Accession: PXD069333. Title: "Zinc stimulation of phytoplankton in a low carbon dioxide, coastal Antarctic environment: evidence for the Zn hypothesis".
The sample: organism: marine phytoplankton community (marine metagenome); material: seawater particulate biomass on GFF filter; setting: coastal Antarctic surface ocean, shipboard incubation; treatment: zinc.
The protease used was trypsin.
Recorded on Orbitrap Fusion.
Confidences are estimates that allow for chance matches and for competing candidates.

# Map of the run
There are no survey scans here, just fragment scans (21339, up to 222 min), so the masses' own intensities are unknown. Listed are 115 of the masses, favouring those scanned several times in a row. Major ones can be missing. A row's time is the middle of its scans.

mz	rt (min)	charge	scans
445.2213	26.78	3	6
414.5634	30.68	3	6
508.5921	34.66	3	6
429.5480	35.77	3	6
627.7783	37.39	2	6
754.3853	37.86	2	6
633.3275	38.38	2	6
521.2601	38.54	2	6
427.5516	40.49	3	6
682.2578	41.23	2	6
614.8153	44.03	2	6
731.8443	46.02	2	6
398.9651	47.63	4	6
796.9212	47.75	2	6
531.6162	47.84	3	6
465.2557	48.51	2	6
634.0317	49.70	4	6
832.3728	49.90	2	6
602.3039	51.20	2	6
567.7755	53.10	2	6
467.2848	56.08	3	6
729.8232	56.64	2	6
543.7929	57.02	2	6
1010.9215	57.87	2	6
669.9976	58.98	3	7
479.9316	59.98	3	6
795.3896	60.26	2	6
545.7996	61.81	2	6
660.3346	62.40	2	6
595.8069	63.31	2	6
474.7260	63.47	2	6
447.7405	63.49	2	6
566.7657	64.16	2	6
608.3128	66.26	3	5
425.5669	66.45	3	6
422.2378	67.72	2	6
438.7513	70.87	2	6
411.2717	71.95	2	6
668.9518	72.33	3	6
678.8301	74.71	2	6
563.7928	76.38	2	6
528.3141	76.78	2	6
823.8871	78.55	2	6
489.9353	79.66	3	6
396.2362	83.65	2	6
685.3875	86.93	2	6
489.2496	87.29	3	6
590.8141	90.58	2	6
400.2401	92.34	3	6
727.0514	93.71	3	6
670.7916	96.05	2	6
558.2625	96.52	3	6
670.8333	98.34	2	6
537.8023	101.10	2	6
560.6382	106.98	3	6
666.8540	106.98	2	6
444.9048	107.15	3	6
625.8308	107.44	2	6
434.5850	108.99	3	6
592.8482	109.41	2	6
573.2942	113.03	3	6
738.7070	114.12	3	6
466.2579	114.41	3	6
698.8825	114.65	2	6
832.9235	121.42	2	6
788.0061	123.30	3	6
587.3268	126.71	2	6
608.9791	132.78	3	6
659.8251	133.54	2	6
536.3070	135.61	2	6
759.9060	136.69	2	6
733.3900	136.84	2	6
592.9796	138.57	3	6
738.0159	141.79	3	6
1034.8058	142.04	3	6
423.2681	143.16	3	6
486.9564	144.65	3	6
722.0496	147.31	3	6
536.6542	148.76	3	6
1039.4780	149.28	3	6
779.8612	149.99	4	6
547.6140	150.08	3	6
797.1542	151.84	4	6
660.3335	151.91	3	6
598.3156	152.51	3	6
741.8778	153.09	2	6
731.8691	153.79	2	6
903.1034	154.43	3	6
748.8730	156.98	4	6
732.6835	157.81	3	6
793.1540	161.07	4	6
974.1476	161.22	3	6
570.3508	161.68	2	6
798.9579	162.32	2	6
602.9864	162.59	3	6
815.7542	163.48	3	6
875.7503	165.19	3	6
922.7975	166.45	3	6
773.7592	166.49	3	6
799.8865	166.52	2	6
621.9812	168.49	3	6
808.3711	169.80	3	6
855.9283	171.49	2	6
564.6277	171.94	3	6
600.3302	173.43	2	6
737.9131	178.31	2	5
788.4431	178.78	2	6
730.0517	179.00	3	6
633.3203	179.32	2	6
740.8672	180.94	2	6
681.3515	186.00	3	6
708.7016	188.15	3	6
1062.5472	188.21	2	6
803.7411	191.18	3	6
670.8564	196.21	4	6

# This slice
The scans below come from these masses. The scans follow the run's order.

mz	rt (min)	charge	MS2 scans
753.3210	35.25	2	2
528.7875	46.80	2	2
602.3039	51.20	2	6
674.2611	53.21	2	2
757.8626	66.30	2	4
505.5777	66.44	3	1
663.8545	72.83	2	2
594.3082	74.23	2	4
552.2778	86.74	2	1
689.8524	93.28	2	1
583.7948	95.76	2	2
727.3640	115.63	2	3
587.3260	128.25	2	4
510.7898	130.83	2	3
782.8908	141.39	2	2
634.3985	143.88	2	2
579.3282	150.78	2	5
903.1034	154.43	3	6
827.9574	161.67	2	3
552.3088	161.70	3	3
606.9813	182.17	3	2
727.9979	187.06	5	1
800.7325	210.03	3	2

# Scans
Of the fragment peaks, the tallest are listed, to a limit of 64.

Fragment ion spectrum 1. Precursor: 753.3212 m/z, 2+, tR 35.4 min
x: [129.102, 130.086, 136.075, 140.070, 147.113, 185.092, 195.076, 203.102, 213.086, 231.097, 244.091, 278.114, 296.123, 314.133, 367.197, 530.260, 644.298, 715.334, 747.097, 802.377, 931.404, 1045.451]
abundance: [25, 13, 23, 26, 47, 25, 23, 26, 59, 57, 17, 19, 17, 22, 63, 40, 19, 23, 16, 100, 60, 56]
Candidate: ETTENESANYGYK
Probability correct: 0.99
Interpreted peaks: y1 147.113; y3 367.197; y4 530.260; y5 644.298; y6 715.334; y7 802.377; y8 931.404; y9 1045.451; b2 231.097; y1-H2O 129.102; y1-NH3 130.086; b2-H2O 213.086; b3-H2O 314.133; a2 203.102; internal-EN 244.091; internal-NY 278.114; imm. Y 136.075

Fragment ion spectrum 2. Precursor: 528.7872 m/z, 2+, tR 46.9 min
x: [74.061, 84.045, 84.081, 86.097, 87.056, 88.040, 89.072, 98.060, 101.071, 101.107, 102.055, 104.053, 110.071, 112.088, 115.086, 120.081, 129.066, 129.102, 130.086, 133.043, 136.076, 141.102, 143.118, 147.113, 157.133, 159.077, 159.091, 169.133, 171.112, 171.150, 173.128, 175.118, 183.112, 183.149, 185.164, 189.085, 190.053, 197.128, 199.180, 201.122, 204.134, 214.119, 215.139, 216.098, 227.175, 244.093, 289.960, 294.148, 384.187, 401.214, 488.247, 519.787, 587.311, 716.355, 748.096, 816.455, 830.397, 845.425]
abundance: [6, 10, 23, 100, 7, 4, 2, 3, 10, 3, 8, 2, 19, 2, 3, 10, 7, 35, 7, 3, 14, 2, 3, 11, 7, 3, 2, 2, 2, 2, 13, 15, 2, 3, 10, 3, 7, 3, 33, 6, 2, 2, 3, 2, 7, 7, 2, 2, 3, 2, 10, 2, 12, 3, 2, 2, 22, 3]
Candidate: LINEVSPER
Probability correct: 0.99
Interpreted peaks: y1 175.118; y3 401.214; y4 488.247; y5 587.311; y6 716.355; y7 830.397; b2 227.175; y3-NH3 384.187; a2 199.180; internal-NE-CO 216.098; internal-NE 244.093; imm. E-H2O 84.045; imm. L/I 86.097; imm. N 87.056; imm. E 102.055; imm. R-NH3 112.088

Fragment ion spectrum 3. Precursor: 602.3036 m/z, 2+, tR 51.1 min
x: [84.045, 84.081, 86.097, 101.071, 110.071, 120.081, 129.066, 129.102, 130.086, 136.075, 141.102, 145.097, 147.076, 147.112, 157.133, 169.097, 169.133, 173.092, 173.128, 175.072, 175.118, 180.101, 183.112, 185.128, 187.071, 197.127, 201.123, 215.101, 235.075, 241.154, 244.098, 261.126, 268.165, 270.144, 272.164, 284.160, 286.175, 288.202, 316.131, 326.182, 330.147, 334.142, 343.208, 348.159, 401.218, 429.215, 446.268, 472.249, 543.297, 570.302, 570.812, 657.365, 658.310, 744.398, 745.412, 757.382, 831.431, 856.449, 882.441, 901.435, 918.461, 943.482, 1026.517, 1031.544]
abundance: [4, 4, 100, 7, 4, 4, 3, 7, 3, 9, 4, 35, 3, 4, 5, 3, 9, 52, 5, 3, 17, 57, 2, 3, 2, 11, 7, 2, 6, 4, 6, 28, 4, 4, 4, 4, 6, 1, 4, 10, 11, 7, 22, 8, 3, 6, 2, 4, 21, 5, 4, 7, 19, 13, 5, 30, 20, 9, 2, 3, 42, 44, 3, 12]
Candidate: IM[Oxidation]SVVDAEPAR
Probability correct: 0.99
Interpreted peaks: y1 175.118; y3 343.208; y4 472.249; y6 658.310; y7 757.382; y8 856.449; y9 943.482; b2 261.126; b3 348.159; y3-NH3 326.182; y10-CH4SO 1026.517; b2-CH4SO 197.127; b3-CH4SO 284.160; b3-H2O 330.147; b4-H2O 429.215; p-CH4SO++ 570.302; internal-PA-CO 141.102; internal-PA 169.097; internal-DA 187.071; internal-VD 215.101; internal-M[Oxidation]S 235.075; internal-SVV-H2O 268.165; internal-SVV 286.175; internal-M[Oxidation]SV-H2O 316.131; internal-M[Oxidation]SV 334.142; imm. E-H2O 84.045; imm. L/I 86.097

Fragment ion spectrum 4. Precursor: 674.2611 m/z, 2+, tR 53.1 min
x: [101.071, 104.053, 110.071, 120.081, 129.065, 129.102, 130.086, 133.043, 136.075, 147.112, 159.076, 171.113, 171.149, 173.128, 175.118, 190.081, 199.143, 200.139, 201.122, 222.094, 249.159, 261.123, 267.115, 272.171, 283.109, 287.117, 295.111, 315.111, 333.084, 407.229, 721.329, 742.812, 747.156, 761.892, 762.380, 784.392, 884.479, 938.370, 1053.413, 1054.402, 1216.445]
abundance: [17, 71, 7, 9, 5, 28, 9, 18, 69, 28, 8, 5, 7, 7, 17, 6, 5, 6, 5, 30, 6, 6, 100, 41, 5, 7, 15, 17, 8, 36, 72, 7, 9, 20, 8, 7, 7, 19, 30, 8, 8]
Candidate: MYDGC[Carbamidomethyl]PGC[Carbamidomethyl]PYK
Probability correct: 0.99
Interpreted peaks: y1 147.112; y3 407.229; y6 721.329; y9 1053.413; b2 295.111; y1-H2O 129.102; y1-NH3 130.086; a2 267.115; internal-PY 261.123; internal-GC[Carbamidomethyl]P 315.111; internal-DGC[Carbamidomethyl] 333.084; imm. M 104.053; imm. C(cam) 133.043; imm. Y 136.075

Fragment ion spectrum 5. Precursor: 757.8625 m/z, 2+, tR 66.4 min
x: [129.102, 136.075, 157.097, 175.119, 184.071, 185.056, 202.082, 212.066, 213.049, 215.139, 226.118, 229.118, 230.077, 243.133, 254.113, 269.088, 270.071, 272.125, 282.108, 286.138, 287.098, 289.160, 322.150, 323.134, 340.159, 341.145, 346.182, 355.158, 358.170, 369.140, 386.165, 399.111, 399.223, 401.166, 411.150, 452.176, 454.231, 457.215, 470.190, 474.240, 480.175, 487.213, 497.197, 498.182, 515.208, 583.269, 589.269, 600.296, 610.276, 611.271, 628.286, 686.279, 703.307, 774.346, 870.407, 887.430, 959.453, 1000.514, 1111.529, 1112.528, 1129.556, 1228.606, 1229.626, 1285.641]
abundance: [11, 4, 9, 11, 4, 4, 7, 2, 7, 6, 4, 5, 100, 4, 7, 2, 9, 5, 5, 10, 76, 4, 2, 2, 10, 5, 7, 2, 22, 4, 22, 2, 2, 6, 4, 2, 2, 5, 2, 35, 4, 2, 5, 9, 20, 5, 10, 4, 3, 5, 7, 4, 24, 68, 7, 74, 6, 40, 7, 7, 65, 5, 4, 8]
Candidate: NDGVEIIANDQGNR
Probability correct: 0.99
Interpreted peaks: y1 175.119; y2 289.160; y3 346.182; y4 474.240; y5 589.269; y6 703.307; y7 774.346; y8 887.430; y9 1000.514; y10 1129.556; y12 1285.641; b2 230.077; b3 287.098; b4 386.165; b5 515.208; b6 628.286; y4-NH3 457.215; y6-NH3 686.279; y8-NH3 870.407; y10-NH3 1112.528; b2-H2O 212.066; b2-NH3 213.049; b3-H2O 269.088; b3-NH3 270.071; b4-NH3 369.140; b5-H2O 497.197; b5-NH3 498.182; b6-H2O 610.276; b6-NH3 611.271; a2 202.082; a4 358.170; a5 487.213; a6 600.296; internal-GV-CO 129.102; internal-GV 157.097; internal-EI-CO 215.139; internal-VE 229.118; internal-EI 243.133; internal-DGV 272.125; internal-GVE 286.138; internal-GVEI 399.223; internal-DGVE 401.166

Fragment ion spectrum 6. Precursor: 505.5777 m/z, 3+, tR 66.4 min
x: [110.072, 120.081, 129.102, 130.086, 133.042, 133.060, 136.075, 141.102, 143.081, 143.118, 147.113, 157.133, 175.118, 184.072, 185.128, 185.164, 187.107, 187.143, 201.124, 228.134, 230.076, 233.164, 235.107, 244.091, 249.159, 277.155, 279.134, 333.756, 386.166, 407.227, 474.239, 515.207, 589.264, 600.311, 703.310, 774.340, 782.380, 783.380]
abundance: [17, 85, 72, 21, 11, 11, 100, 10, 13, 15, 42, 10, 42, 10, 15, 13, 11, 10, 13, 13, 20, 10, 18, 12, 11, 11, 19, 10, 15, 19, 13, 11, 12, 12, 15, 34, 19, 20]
Same neutral mass as scan 5, at another charge and at about the same time. Shared peaks include that scan's b2, b4, b5, y1, y4, y5, y6 and y7.
Candidate: NDGVEIIANDQGNR
Probability correct: 0.99
Interpreted peaks: y1 175.118; y4 474.239; y5 589.264; y6 703.310; y7 774.340; b2 230.076; b4 386.166; b5 515.207

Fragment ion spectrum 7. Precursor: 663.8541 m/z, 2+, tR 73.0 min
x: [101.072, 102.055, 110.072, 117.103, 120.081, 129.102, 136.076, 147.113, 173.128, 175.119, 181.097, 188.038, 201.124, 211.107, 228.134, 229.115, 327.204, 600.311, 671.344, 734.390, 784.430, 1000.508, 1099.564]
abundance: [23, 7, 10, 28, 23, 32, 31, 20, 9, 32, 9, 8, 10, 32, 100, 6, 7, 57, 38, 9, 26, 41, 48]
Candidate: VQVSELAPGAAER
Probability correct: 0.99
Interpreted peaks: y1 175.119; y6 600.311; y7 671.344; y8 784.430; y10 1000.508; y11 1099.564; b2 228.134; b3 327.204; b2-NH3 211.107; imm. Q 101.072; imm. E 102.055

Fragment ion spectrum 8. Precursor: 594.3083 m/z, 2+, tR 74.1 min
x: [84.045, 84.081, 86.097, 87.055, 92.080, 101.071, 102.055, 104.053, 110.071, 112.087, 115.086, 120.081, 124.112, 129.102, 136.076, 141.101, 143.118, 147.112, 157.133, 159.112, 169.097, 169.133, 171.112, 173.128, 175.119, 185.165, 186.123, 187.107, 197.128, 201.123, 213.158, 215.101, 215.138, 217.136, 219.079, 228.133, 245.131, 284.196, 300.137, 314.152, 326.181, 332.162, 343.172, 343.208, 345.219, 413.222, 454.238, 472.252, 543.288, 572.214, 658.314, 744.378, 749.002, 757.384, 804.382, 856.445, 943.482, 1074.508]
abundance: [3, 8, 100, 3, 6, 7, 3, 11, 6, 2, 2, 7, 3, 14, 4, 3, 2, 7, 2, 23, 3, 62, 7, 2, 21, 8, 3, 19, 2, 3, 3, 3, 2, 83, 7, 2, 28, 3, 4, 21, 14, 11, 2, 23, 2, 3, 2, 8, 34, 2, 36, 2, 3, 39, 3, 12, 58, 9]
Relative to scan 3, the neutral mass is about 15.99 Da lighter. Recurring here: scan 3's y1, y3, y4, y6, y7, y8 and y9. Shifted by that mass: scan 3's b2 to 245.131, b3 to 332.162.
Candidate: IMSVVDAEPAR
Probability correct: 0.99
Interpreted peaks: y1 175.119; y3 343.208; y4 472.252; y5 543.288; y6 658.314; y7 757.384; y8 856.445; y9 943.482; b2 245.131; b3 332.162; y3-NH3 326.181; y4-H2O 454.238; b3-H2O 314.152; b4-H2O 413.222; a2 217.136; internal-PA-CO 141.101; internal-SV-CO 159.112; internal-PA 169.097; internal-SV 187.107; internal-VD 215.101; internal-MS 219.079; imm. E-H2O 84.045; imm. L/I 86.097; imm. E 102.055; imm. M 104.053; imm. R-NH3 112.087

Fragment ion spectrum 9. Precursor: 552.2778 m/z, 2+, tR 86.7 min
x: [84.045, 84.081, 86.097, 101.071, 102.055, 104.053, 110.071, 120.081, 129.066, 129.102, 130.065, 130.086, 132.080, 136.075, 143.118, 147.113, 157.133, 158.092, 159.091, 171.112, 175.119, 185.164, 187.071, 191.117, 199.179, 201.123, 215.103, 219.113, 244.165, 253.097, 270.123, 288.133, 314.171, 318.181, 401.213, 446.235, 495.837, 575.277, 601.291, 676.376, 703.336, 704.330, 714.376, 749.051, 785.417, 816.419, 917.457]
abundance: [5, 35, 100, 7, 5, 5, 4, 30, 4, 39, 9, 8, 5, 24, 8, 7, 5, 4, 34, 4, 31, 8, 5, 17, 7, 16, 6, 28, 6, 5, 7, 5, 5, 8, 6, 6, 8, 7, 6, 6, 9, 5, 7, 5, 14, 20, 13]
Candidate: WTIQEAAER
Probability correct: 0.99
Interpreted peaks: y1 175.119; y4 446.235; y5 575.277; y6 703.336; y7 816.419; y8 917.457; b2 288.133; b3 401.213; y1-NH3 158.092; b2-H2O 270.123; imm. E-H2O 84.045; imm. L/I 86.097; imm. Q 101.071; imm. E 102.055; imm. W 159.091

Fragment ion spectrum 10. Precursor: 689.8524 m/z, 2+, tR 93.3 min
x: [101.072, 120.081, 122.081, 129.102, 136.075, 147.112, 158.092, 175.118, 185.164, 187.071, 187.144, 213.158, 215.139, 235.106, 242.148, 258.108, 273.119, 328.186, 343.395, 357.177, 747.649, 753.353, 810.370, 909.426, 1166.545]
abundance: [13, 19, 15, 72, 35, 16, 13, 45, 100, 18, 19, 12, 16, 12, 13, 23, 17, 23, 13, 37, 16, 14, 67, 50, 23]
Candidate: VIDAAVGSFAASDR
Probability correct: 0.90
Interpreted peaks: y1 175.118; y7 753.353; y8 810.370; y9 909.426; y12 1166.545; b2 213.158; b3 328.186; y1-NH3 158.092; y2-NH3 273.119; a2 185.164; internal-DA 187.071; internal-SF 235.106; internal-AAV 242.148; internal-DAA 258.108; internal-DAAV 357.177; imm. F 120.081

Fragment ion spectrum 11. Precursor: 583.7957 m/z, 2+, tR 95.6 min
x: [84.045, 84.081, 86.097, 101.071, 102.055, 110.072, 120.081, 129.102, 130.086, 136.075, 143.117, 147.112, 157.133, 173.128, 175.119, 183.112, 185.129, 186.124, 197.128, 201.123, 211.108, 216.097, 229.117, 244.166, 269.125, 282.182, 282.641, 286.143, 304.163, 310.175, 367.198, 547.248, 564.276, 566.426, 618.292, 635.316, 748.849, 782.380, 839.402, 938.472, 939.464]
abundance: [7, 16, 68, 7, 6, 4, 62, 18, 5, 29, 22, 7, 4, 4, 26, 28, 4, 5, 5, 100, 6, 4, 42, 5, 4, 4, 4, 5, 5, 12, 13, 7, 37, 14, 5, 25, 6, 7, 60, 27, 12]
Candidate: EVVGFAPYER
Probability correct: 0.99
Interpreted peaks: y1 175.119; y2 304.163; y4 564.276; y5 635.316; y6 782.380; y7 839.402; y8 938.472; b2 229.117; y4-NH3 547.248; y5-NH3 618.292; b2-H2O 211.108; b3-H2O 310.175; b4-H2O 367.198; a1 102.055; a2 201.123; imm. E-H2O 84.045; imm. F 120.081; imm. Y 136.075

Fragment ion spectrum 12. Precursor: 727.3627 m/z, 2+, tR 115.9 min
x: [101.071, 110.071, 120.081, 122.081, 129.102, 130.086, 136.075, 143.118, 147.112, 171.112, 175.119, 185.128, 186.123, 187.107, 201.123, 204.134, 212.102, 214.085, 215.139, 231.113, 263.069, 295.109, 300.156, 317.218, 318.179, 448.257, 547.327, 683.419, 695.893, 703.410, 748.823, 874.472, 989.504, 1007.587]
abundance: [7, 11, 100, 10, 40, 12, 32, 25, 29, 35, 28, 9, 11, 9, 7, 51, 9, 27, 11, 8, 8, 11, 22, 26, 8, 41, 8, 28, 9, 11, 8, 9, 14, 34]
Candidate: VAFM[Oxidation]DGNGVVMLGK
Probability correct: 0.99
Interpreted peaks: y1 147.112; y2 204.134; y3 317.218; y4 448.257; y5 547.327; y7 703.410; y9 874.472; y10 989.504; b2 171.112; b3 318.179; y1-H2O 129.102; y1-NH3 130.086; y2-H2O 186.123; y2-NH3 187.107; a2 143.118; internal-VM 231.113; internal-M[Oxidation]D 263.069; internal-FM[Oxidation] 295.109; imm. F 120.081

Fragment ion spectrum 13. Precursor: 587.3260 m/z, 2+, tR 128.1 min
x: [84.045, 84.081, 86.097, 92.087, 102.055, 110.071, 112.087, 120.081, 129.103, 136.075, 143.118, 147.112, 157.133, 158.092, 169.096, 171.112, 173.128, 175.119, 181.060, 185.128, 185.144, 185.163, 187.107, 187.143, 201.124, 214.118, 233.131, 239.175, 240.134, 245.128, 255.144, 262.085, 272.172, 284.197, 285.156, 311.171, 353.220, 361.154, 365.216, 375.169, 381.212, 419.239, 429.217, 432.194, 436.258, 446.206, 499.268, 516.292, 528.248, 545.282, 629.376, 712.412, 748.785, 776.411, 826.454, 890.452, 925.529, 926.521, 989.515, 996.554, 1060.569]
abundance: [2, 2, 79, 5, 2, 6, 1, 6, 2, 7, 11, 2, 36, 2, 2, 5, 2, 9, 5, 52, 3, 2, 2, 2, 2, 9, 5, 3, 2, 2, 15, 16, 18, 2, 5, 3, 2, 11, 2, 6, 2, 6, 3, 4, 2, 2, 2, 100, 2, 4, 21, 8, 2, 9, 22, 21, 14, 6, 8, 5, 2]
Candidate: LAVNM[Oxidation]IPFPR
Probability correct: 0.99
Interpreted peaks: y1 175.119; y2 272.172; y3 419.239; y4 516.292; y5 629.376; y6 776.411; y7 890.452; y8 989.515; y9 1060.569; b2 185.128; b3 284.197; y1-NH3 158.092; y2-NH3 255.144; y4-NH3 499.268; y6-CH4SO 712.412; y7-CH4SO 826.454; y8-CH4SO 925.529; b4-NH3 381.212; b5-NH3 528.248; a2 157.133; internal-AV-CO 143.118; internal-AV 171.112; internal-VN 214.118; internal-PF 245.128; internal-NM[Oxidation] 262.085; internal-AVN 285.156; internal-VNM[Oxidation] 361.154; internal-NM[Oxidation]I 375.169; imm. L/I 86.097; imm. R-NH3 112.087; imm. F 120.081

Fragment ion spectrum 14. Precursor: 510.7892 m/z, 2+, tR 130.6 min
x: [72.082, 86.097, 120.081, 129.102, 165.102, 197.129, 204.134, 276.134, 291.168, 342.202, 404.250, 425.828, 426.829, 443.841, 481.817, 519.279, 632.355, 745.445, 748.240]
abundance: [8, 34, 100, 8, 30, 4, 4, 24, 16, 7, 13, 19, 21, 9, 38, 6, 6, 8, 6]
Candidate: KM[Oxidation]LVELSGK
Probability correct: 0.99
Interpreted peaks: y2 204.134; y3 291.168; y4 404.250; y6 632.355; y7 745.445; b2 276.134; y1-H2O 129.102; internal-LVE 342.202; imm. V 72.082; imm. L/I 86.097

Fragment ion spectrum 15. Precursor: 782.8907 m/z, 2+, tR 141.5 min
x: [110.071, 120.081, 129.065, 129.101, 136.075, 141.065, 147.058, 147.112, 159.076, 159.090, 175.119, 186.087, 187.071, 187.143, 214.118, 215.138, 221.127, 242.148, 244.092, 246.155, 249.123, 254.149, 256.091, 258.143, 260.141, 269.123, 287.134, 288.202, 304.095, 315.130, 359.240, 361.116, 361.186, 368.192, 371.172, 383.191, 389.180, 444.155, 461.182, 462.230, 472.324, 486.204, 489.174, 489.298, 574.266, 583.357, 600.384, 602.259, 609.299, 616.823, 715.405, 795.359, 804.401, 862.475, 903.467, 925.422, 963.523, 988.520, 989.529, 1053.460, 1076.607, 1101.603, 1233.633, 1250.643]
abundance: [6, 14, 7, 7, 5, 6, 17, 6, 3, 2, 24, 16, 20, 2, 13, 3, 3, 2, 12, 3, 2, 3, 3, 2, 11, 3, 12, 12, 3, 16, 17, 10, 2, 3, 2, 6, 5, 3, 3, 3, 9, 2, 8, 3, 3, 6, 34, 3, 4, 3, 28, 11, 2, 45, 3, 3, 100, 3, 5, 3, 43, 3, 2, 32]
Candidate: AGGEC[Propionamide]LTFDQLALR
Probability correct: 0.45
Alternative assignments: AGGEC[Propionamide]ITFDQLALR - 0.45
Interpreted peaks for the first candidate: y1 175.119; y2 288.202; y3 359.240; y4 472.324; y5 600.384; y6 715.405; y7 862.475; y8 963.523; y9 1076.607; y10 1250.643; b2 129.065; b3 186.087; b4 315.130; b5 489.174; b6 602.259; y5-NH3 583.357; y10-NH3 1233.633; y10-H2O++ 616.823; a4 287.134; a5 461.182; a6 574.266; internal-GE-CO 159.076; internal-GE 187.071; internal-LT-CO 187.143; internal-LT 215.138; internal-TF-CO 221.127; internal-QL 242.148; internal-DQ 244.092; internal-TF 249.123; internal-EC[Propionamide] 304.095; internal-GEC[Propionamide] 361.116; imm. F 120.081

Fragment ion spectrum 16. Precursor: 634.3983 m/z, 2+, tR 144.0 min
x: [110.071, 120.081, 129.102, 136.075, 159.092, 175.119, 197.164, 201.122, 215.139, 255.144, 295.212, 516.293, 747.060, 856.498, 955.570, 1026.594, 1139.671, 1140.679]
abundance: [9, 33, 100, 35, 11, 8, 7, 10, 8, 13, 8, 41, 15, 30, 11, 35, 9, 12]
Candidate: KLAVNLIPFPR
Probability correct: 0.99
Interpreted peaks: y1 175.119; y4 516.293; y7 856.498; y8 955.570; y9 1026.594; y10 1139.671; y2-NH3 255.144; b3-H2O 295.212; imm. F 120.081; y10 iso1 1140.679

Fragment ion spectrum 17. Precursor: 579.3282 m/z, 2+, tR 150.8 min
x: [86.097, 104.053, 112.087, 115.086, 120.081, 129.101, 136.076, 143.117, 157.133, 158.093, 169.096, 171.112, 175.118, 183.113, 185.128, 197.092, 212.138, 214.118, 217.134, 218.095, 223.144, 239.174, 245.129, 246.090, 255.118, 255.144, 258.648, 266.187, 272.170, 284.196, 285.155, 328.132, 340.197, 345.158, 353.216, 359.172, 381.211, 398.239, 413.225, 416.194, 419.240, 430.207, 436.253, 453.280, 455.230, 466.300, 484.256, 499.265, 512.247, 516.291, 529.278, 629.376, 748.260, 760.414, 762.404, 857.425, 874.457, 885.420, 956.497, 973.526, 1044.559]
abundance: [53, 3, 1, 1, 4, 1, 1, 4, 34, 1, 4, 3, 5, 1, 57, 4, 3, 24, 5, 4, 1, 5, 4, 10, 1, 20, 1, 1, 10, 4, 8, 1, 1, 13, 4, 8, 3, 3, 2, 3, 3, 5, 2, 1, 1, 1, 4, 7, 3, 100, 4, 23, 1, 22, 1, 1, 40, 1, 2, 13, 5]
Compared with scan 13, this peptide measures about 16.00 Da lighter. Shared peaks include scan 13's b2, b3, y1, y2, y3, y4 and y5. Shifted by that mass: scan 13's y6 to 760.414, y7 to 874.457, y8 to 973.526, y9 to 1044.559.
Candidate: LAVNMIPFPR
Probability correct: 0.99
Interpreted peaks: y1 175.118; y2 272.170; y3 419.240; y4 516.291; y5 629.376; y6 760.414; y7 874.457; y8 973.526; y9 1044.559; b2 185.128; b3 284.196; b4 398.239; b5 529.278; y1-NH3 158.093; y2-NH3 255.144; y4-NH3 499.265; y7-NH3 857.425; y8-NH3 956.497; b3-H2O 266.187; b4-NH3 381.211; b5-NH3 512.247; a2 157.133; internal-AV-CO 143.117; internal-AV 171.112; internal-VN 214.118; internal-MI-CO 217.134; internal-NM-CO 218.095; internal-MI 245.129; internal-NM 246.090; internal-AVN 285.155; internal-VNM 345.158; internal-NMI 359.172; internal-AVNM 416.194; imm. L/I 86.097; imm. M 104.053; imm. R-NH3 112.087; imm. F 120.081

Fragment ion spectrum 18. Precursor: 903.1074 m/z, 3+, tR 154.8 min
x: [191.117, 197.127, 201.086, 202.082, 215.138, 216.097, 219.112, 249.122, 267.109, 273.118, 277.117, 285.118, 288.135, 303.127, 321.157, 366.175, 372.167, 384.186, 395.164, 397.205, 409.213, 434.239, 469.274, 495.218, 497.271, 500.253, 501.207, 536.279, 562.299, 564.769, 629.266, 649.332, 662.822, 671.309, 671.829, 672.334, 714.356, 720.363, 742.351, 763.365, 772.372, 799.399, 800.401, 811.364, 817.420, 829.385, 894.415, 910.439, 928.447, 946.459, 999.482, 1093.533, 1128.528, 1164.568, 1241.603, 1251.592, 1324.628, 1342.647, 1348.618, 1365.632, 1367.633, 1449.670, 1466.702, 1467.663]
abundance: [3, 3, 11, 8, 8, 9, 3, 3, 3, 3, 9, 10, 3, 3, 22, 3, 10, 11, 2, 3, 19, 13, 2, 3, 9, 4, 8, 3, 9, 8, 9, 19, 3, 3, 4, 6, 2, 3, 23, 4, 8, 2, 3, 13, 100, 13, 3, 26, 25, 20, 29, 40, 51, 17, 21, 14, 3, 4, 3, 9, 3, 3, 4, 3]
Candidate: AYHEQLSVAEITNSAFEPASQLC[Propionamide]K
Probability correct: 0.75
Interpreted peaks: y2 321.157; y3 434.239; y4 562.299; y5 649.332; y6 720.363; y7 817.420; y7++ 409.213; y8 946.459; y9 1093.533; y10 1164.568; y11 1251.592; y12 1365.632; y13 1466.702; b3 372.167; b4 501.207; b5 629.266; b6 742.351; b7 829.385; b8 928.447; b9 999.482; b9++ 500.253; b10 1128.528; b10++ 564.769; b11 1241.603; b12 1342.647; b12++ 671.829; b14++ 772.372; y7-H2O 799.399; y7-NH3 800.401; y12-NH3 1348.618; y13-NH3 1449.670; b7-H2O 811.364; b8-H2O 910.439; b12-H2O 1324.628; b12-H2O++ 662.822; b14-H2O++ 763.365; a6 714.356; internal-AF-CO 191.117; internal-IT-H2O 197.127; internal-AE 201.086; internal-NS 202.082; internal-IT 215.138; internal-TN 216.097; internal-AF 219.112; internal-FE-CO 249.122; internal-HE 267.109; internal-NSA 273.118; internal-FE 277.117; internal-TNS-H2O 285.118; internal-LC[Propionamide] 288.135; internal-TNS 303.127; internal-PASQ 384.186; internal-HEQ 395.164; internal-PASQL 497.271

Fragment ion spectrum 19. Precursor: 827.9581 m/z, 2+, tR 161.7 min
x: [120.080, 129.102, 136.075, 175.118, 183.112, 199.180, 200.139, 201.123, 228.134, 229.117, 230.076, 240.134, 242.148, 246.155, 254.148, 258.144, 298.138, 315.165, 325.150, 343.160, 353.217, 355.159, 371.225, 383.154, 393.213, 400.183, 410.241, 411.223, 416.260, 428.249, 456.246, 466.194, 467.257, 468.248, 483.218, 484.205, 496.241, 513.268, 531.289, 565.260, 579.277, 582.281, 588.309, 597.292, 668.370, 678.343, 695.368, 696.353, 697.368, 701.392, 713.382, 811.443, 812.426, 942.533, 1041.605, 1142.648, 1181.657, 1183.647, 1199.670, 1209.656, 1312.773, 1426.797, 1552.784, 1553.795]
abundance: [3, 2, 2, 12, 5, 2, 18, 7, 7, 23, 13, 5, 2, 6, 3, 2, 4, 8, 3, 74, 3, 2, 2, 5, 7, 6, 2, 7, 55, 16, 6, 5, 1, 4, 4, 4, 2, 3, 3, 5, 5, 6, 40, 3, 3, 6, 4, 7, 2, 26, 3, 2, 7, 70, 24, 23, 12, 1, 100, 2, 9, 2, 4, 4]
Candidate: IDNIGTVLQIGDGIAR
Probability correct: 0.99
Interpreted peaks: y1 175.118; y2 246.155; y4 416.260; y5 531.289; y6 588.309; y7 701.392; y9 942.533; y10 1041.605; y11 1142.648; y12 1199.670; y14 1426.797; b2 229.117; b3 343.160; b4 456.246; b5 513.268; b7 713.382; y8-H2O 811.443; y8-NH3 812.426; y12-H2O 1181.657; b3-H2O 325.150; b5-NH3 496.241; b6-NH3 597.292; b7-H2O 695.368; b7-NH3 696.353; a2 201.123; a3 315.165; a4 428.249; internal-NI-CO 200.139; internal-NI 228.134; internal-DN 230.076; internal-GTV-H2O 240.134; internal-LQ 242.148; internal-GTV 258.144; internal-IGTV 371.225; internal-DNIG 400.183

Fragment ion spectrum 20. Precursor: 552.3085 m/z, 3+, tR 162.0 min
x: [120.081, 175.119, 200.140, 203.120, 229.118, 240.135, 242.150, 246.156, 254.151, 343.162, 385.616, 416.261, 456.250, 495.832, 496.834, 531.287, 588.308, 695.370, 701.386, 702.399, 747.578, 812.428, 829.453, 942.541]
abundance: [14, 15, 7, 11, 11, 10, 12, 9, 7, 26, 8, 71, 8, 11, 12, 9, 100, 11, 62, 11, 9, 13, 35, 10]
The same neutral mass as scan 19, in a different charge state and at about the same time. The peaks in common include scan 19's b4, y1, y2, y4, y5, y6, y7 and y9.
Candidate: IDNIGTVLQIGDGIAR
Probability correct: 0.99
Interpreted peaks: y1 175.119; y2 246.156; y4 416.261; y5 531.287; y6 588.308; y7 701.386; y8 829.453; y9 942.541; b2 229.118; b3 343.162; b4 456.250; y8-NH3 812.428; b7-H2O 695.370; internal-LQ 242.150

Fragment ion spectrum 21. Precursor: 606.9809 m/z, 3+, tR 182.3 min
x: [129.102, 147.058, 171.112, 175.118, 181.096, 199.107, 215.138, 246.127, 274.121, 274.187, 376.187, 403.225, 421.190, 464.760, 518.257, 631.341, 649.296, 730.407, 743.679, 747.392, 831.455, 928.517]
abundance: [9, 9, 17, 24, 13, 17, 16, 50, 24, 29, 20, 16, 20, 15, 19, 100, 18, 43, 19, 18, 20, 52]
Candidate: C[Propionamide]VFLDLEPTVIDEVR
Probability correct: 0.75
Interpreted peaks: y1 175.118; y2 274.187; y3 403.225; y4 518.257; y5 631.341; y6 730.407; y7 831.455; y8 928.517; y8++ 464.760; b2 274.121; b3 421.190; b5 649.296; a1 147.058; a2 246.127; internal-PT-CO 171.112; internal-PT-H2O 181.096; internal-PT 199.107; internal-FLD 376.187

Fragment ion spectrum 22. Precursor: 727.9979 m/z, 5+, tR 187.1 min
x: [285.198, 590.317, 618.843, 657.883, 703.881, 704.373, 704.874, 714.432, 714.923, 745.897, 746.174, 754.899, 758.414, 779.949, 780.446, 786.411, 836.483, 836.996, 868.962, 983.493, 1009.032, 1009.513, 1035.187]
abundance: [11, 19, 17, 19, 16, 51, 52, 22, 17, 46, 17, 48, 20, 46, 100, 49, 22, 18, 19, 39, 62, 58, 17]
Candidate: no peptide assigned

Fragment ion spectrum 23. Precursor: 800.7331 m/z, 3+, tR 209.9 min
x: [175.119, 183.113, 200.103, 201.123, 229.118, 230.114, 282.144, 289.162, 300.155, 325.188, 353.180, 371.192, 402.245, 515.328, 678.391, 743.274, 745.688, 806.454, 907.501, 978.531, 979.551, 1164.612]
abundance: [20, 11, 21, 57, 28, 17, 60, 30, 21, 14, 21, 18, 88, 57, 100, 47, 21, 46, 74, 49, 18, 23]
Candidate: EVAAFAQFGSDLDAATQYLLNR
Probability correct: 0.99
Interpreted peaks: y1 175.119; y2 289.162; y3 402.245; y4 515.328; y5 678.391; y6 806.454; y7 907.501; y8 978.531; y10 1164.612; b2 229.118; b3 300.155; b4 371.192; b3-H2O 282.144; b4-H2O 353.180; a2 201.123; internal-AQ 200.103; internal-TQ 230.114

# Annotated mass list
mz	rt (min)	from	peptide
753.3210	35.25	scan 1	ETTENESANYGYK
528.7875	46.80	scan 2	LINEVSPER
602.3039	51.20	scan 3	IM[Oxidation]SVVDAEPAR
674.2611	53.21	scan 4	MYDGC[Carbamidomethyl]PGC[Carbamidomethyl]PYK
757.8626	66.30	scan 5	NDGVEIIANDQGNR
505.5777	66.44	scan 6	NDGVEIIANDQGNR
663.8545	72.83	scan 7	VQVSELAPGAAER
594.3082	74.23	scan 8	IMSVVDAEPAR
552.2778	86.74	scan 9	WTIQEAAER
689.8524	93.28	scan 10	VIDAAVGSFAASDR
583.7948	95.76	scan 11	EVVGFAPYER
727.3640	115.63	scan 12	VAFM[Oxidation]DGNGVVMLGK
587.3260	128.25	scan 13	LAVNM[Oxidation]IPFPR
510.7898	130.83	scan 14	KM[Oxidation]LVELSGK
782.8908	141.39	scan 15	AGGEC[Propionamide]LTFDQLALR (I or L uncertain)
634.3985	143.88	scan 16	KLAVNLIPFPR
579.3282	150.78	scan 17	LAVNMIPFPR
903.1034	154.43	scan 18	AYHEQLSVAEITNSAFEPASQLC[Propionamide]K (uncertain)
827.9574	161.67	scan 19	IDNIGTVLQIGDGIAR
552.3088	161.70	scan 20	IDNIGTVLQIGDGIAR
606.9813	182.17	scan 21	C[Propionamide]VFLDLEPTVIDEVR (uncertain)
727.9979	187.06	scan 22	no label
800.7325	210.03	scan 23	EVAAFAQFGSDLDAATQYLLNR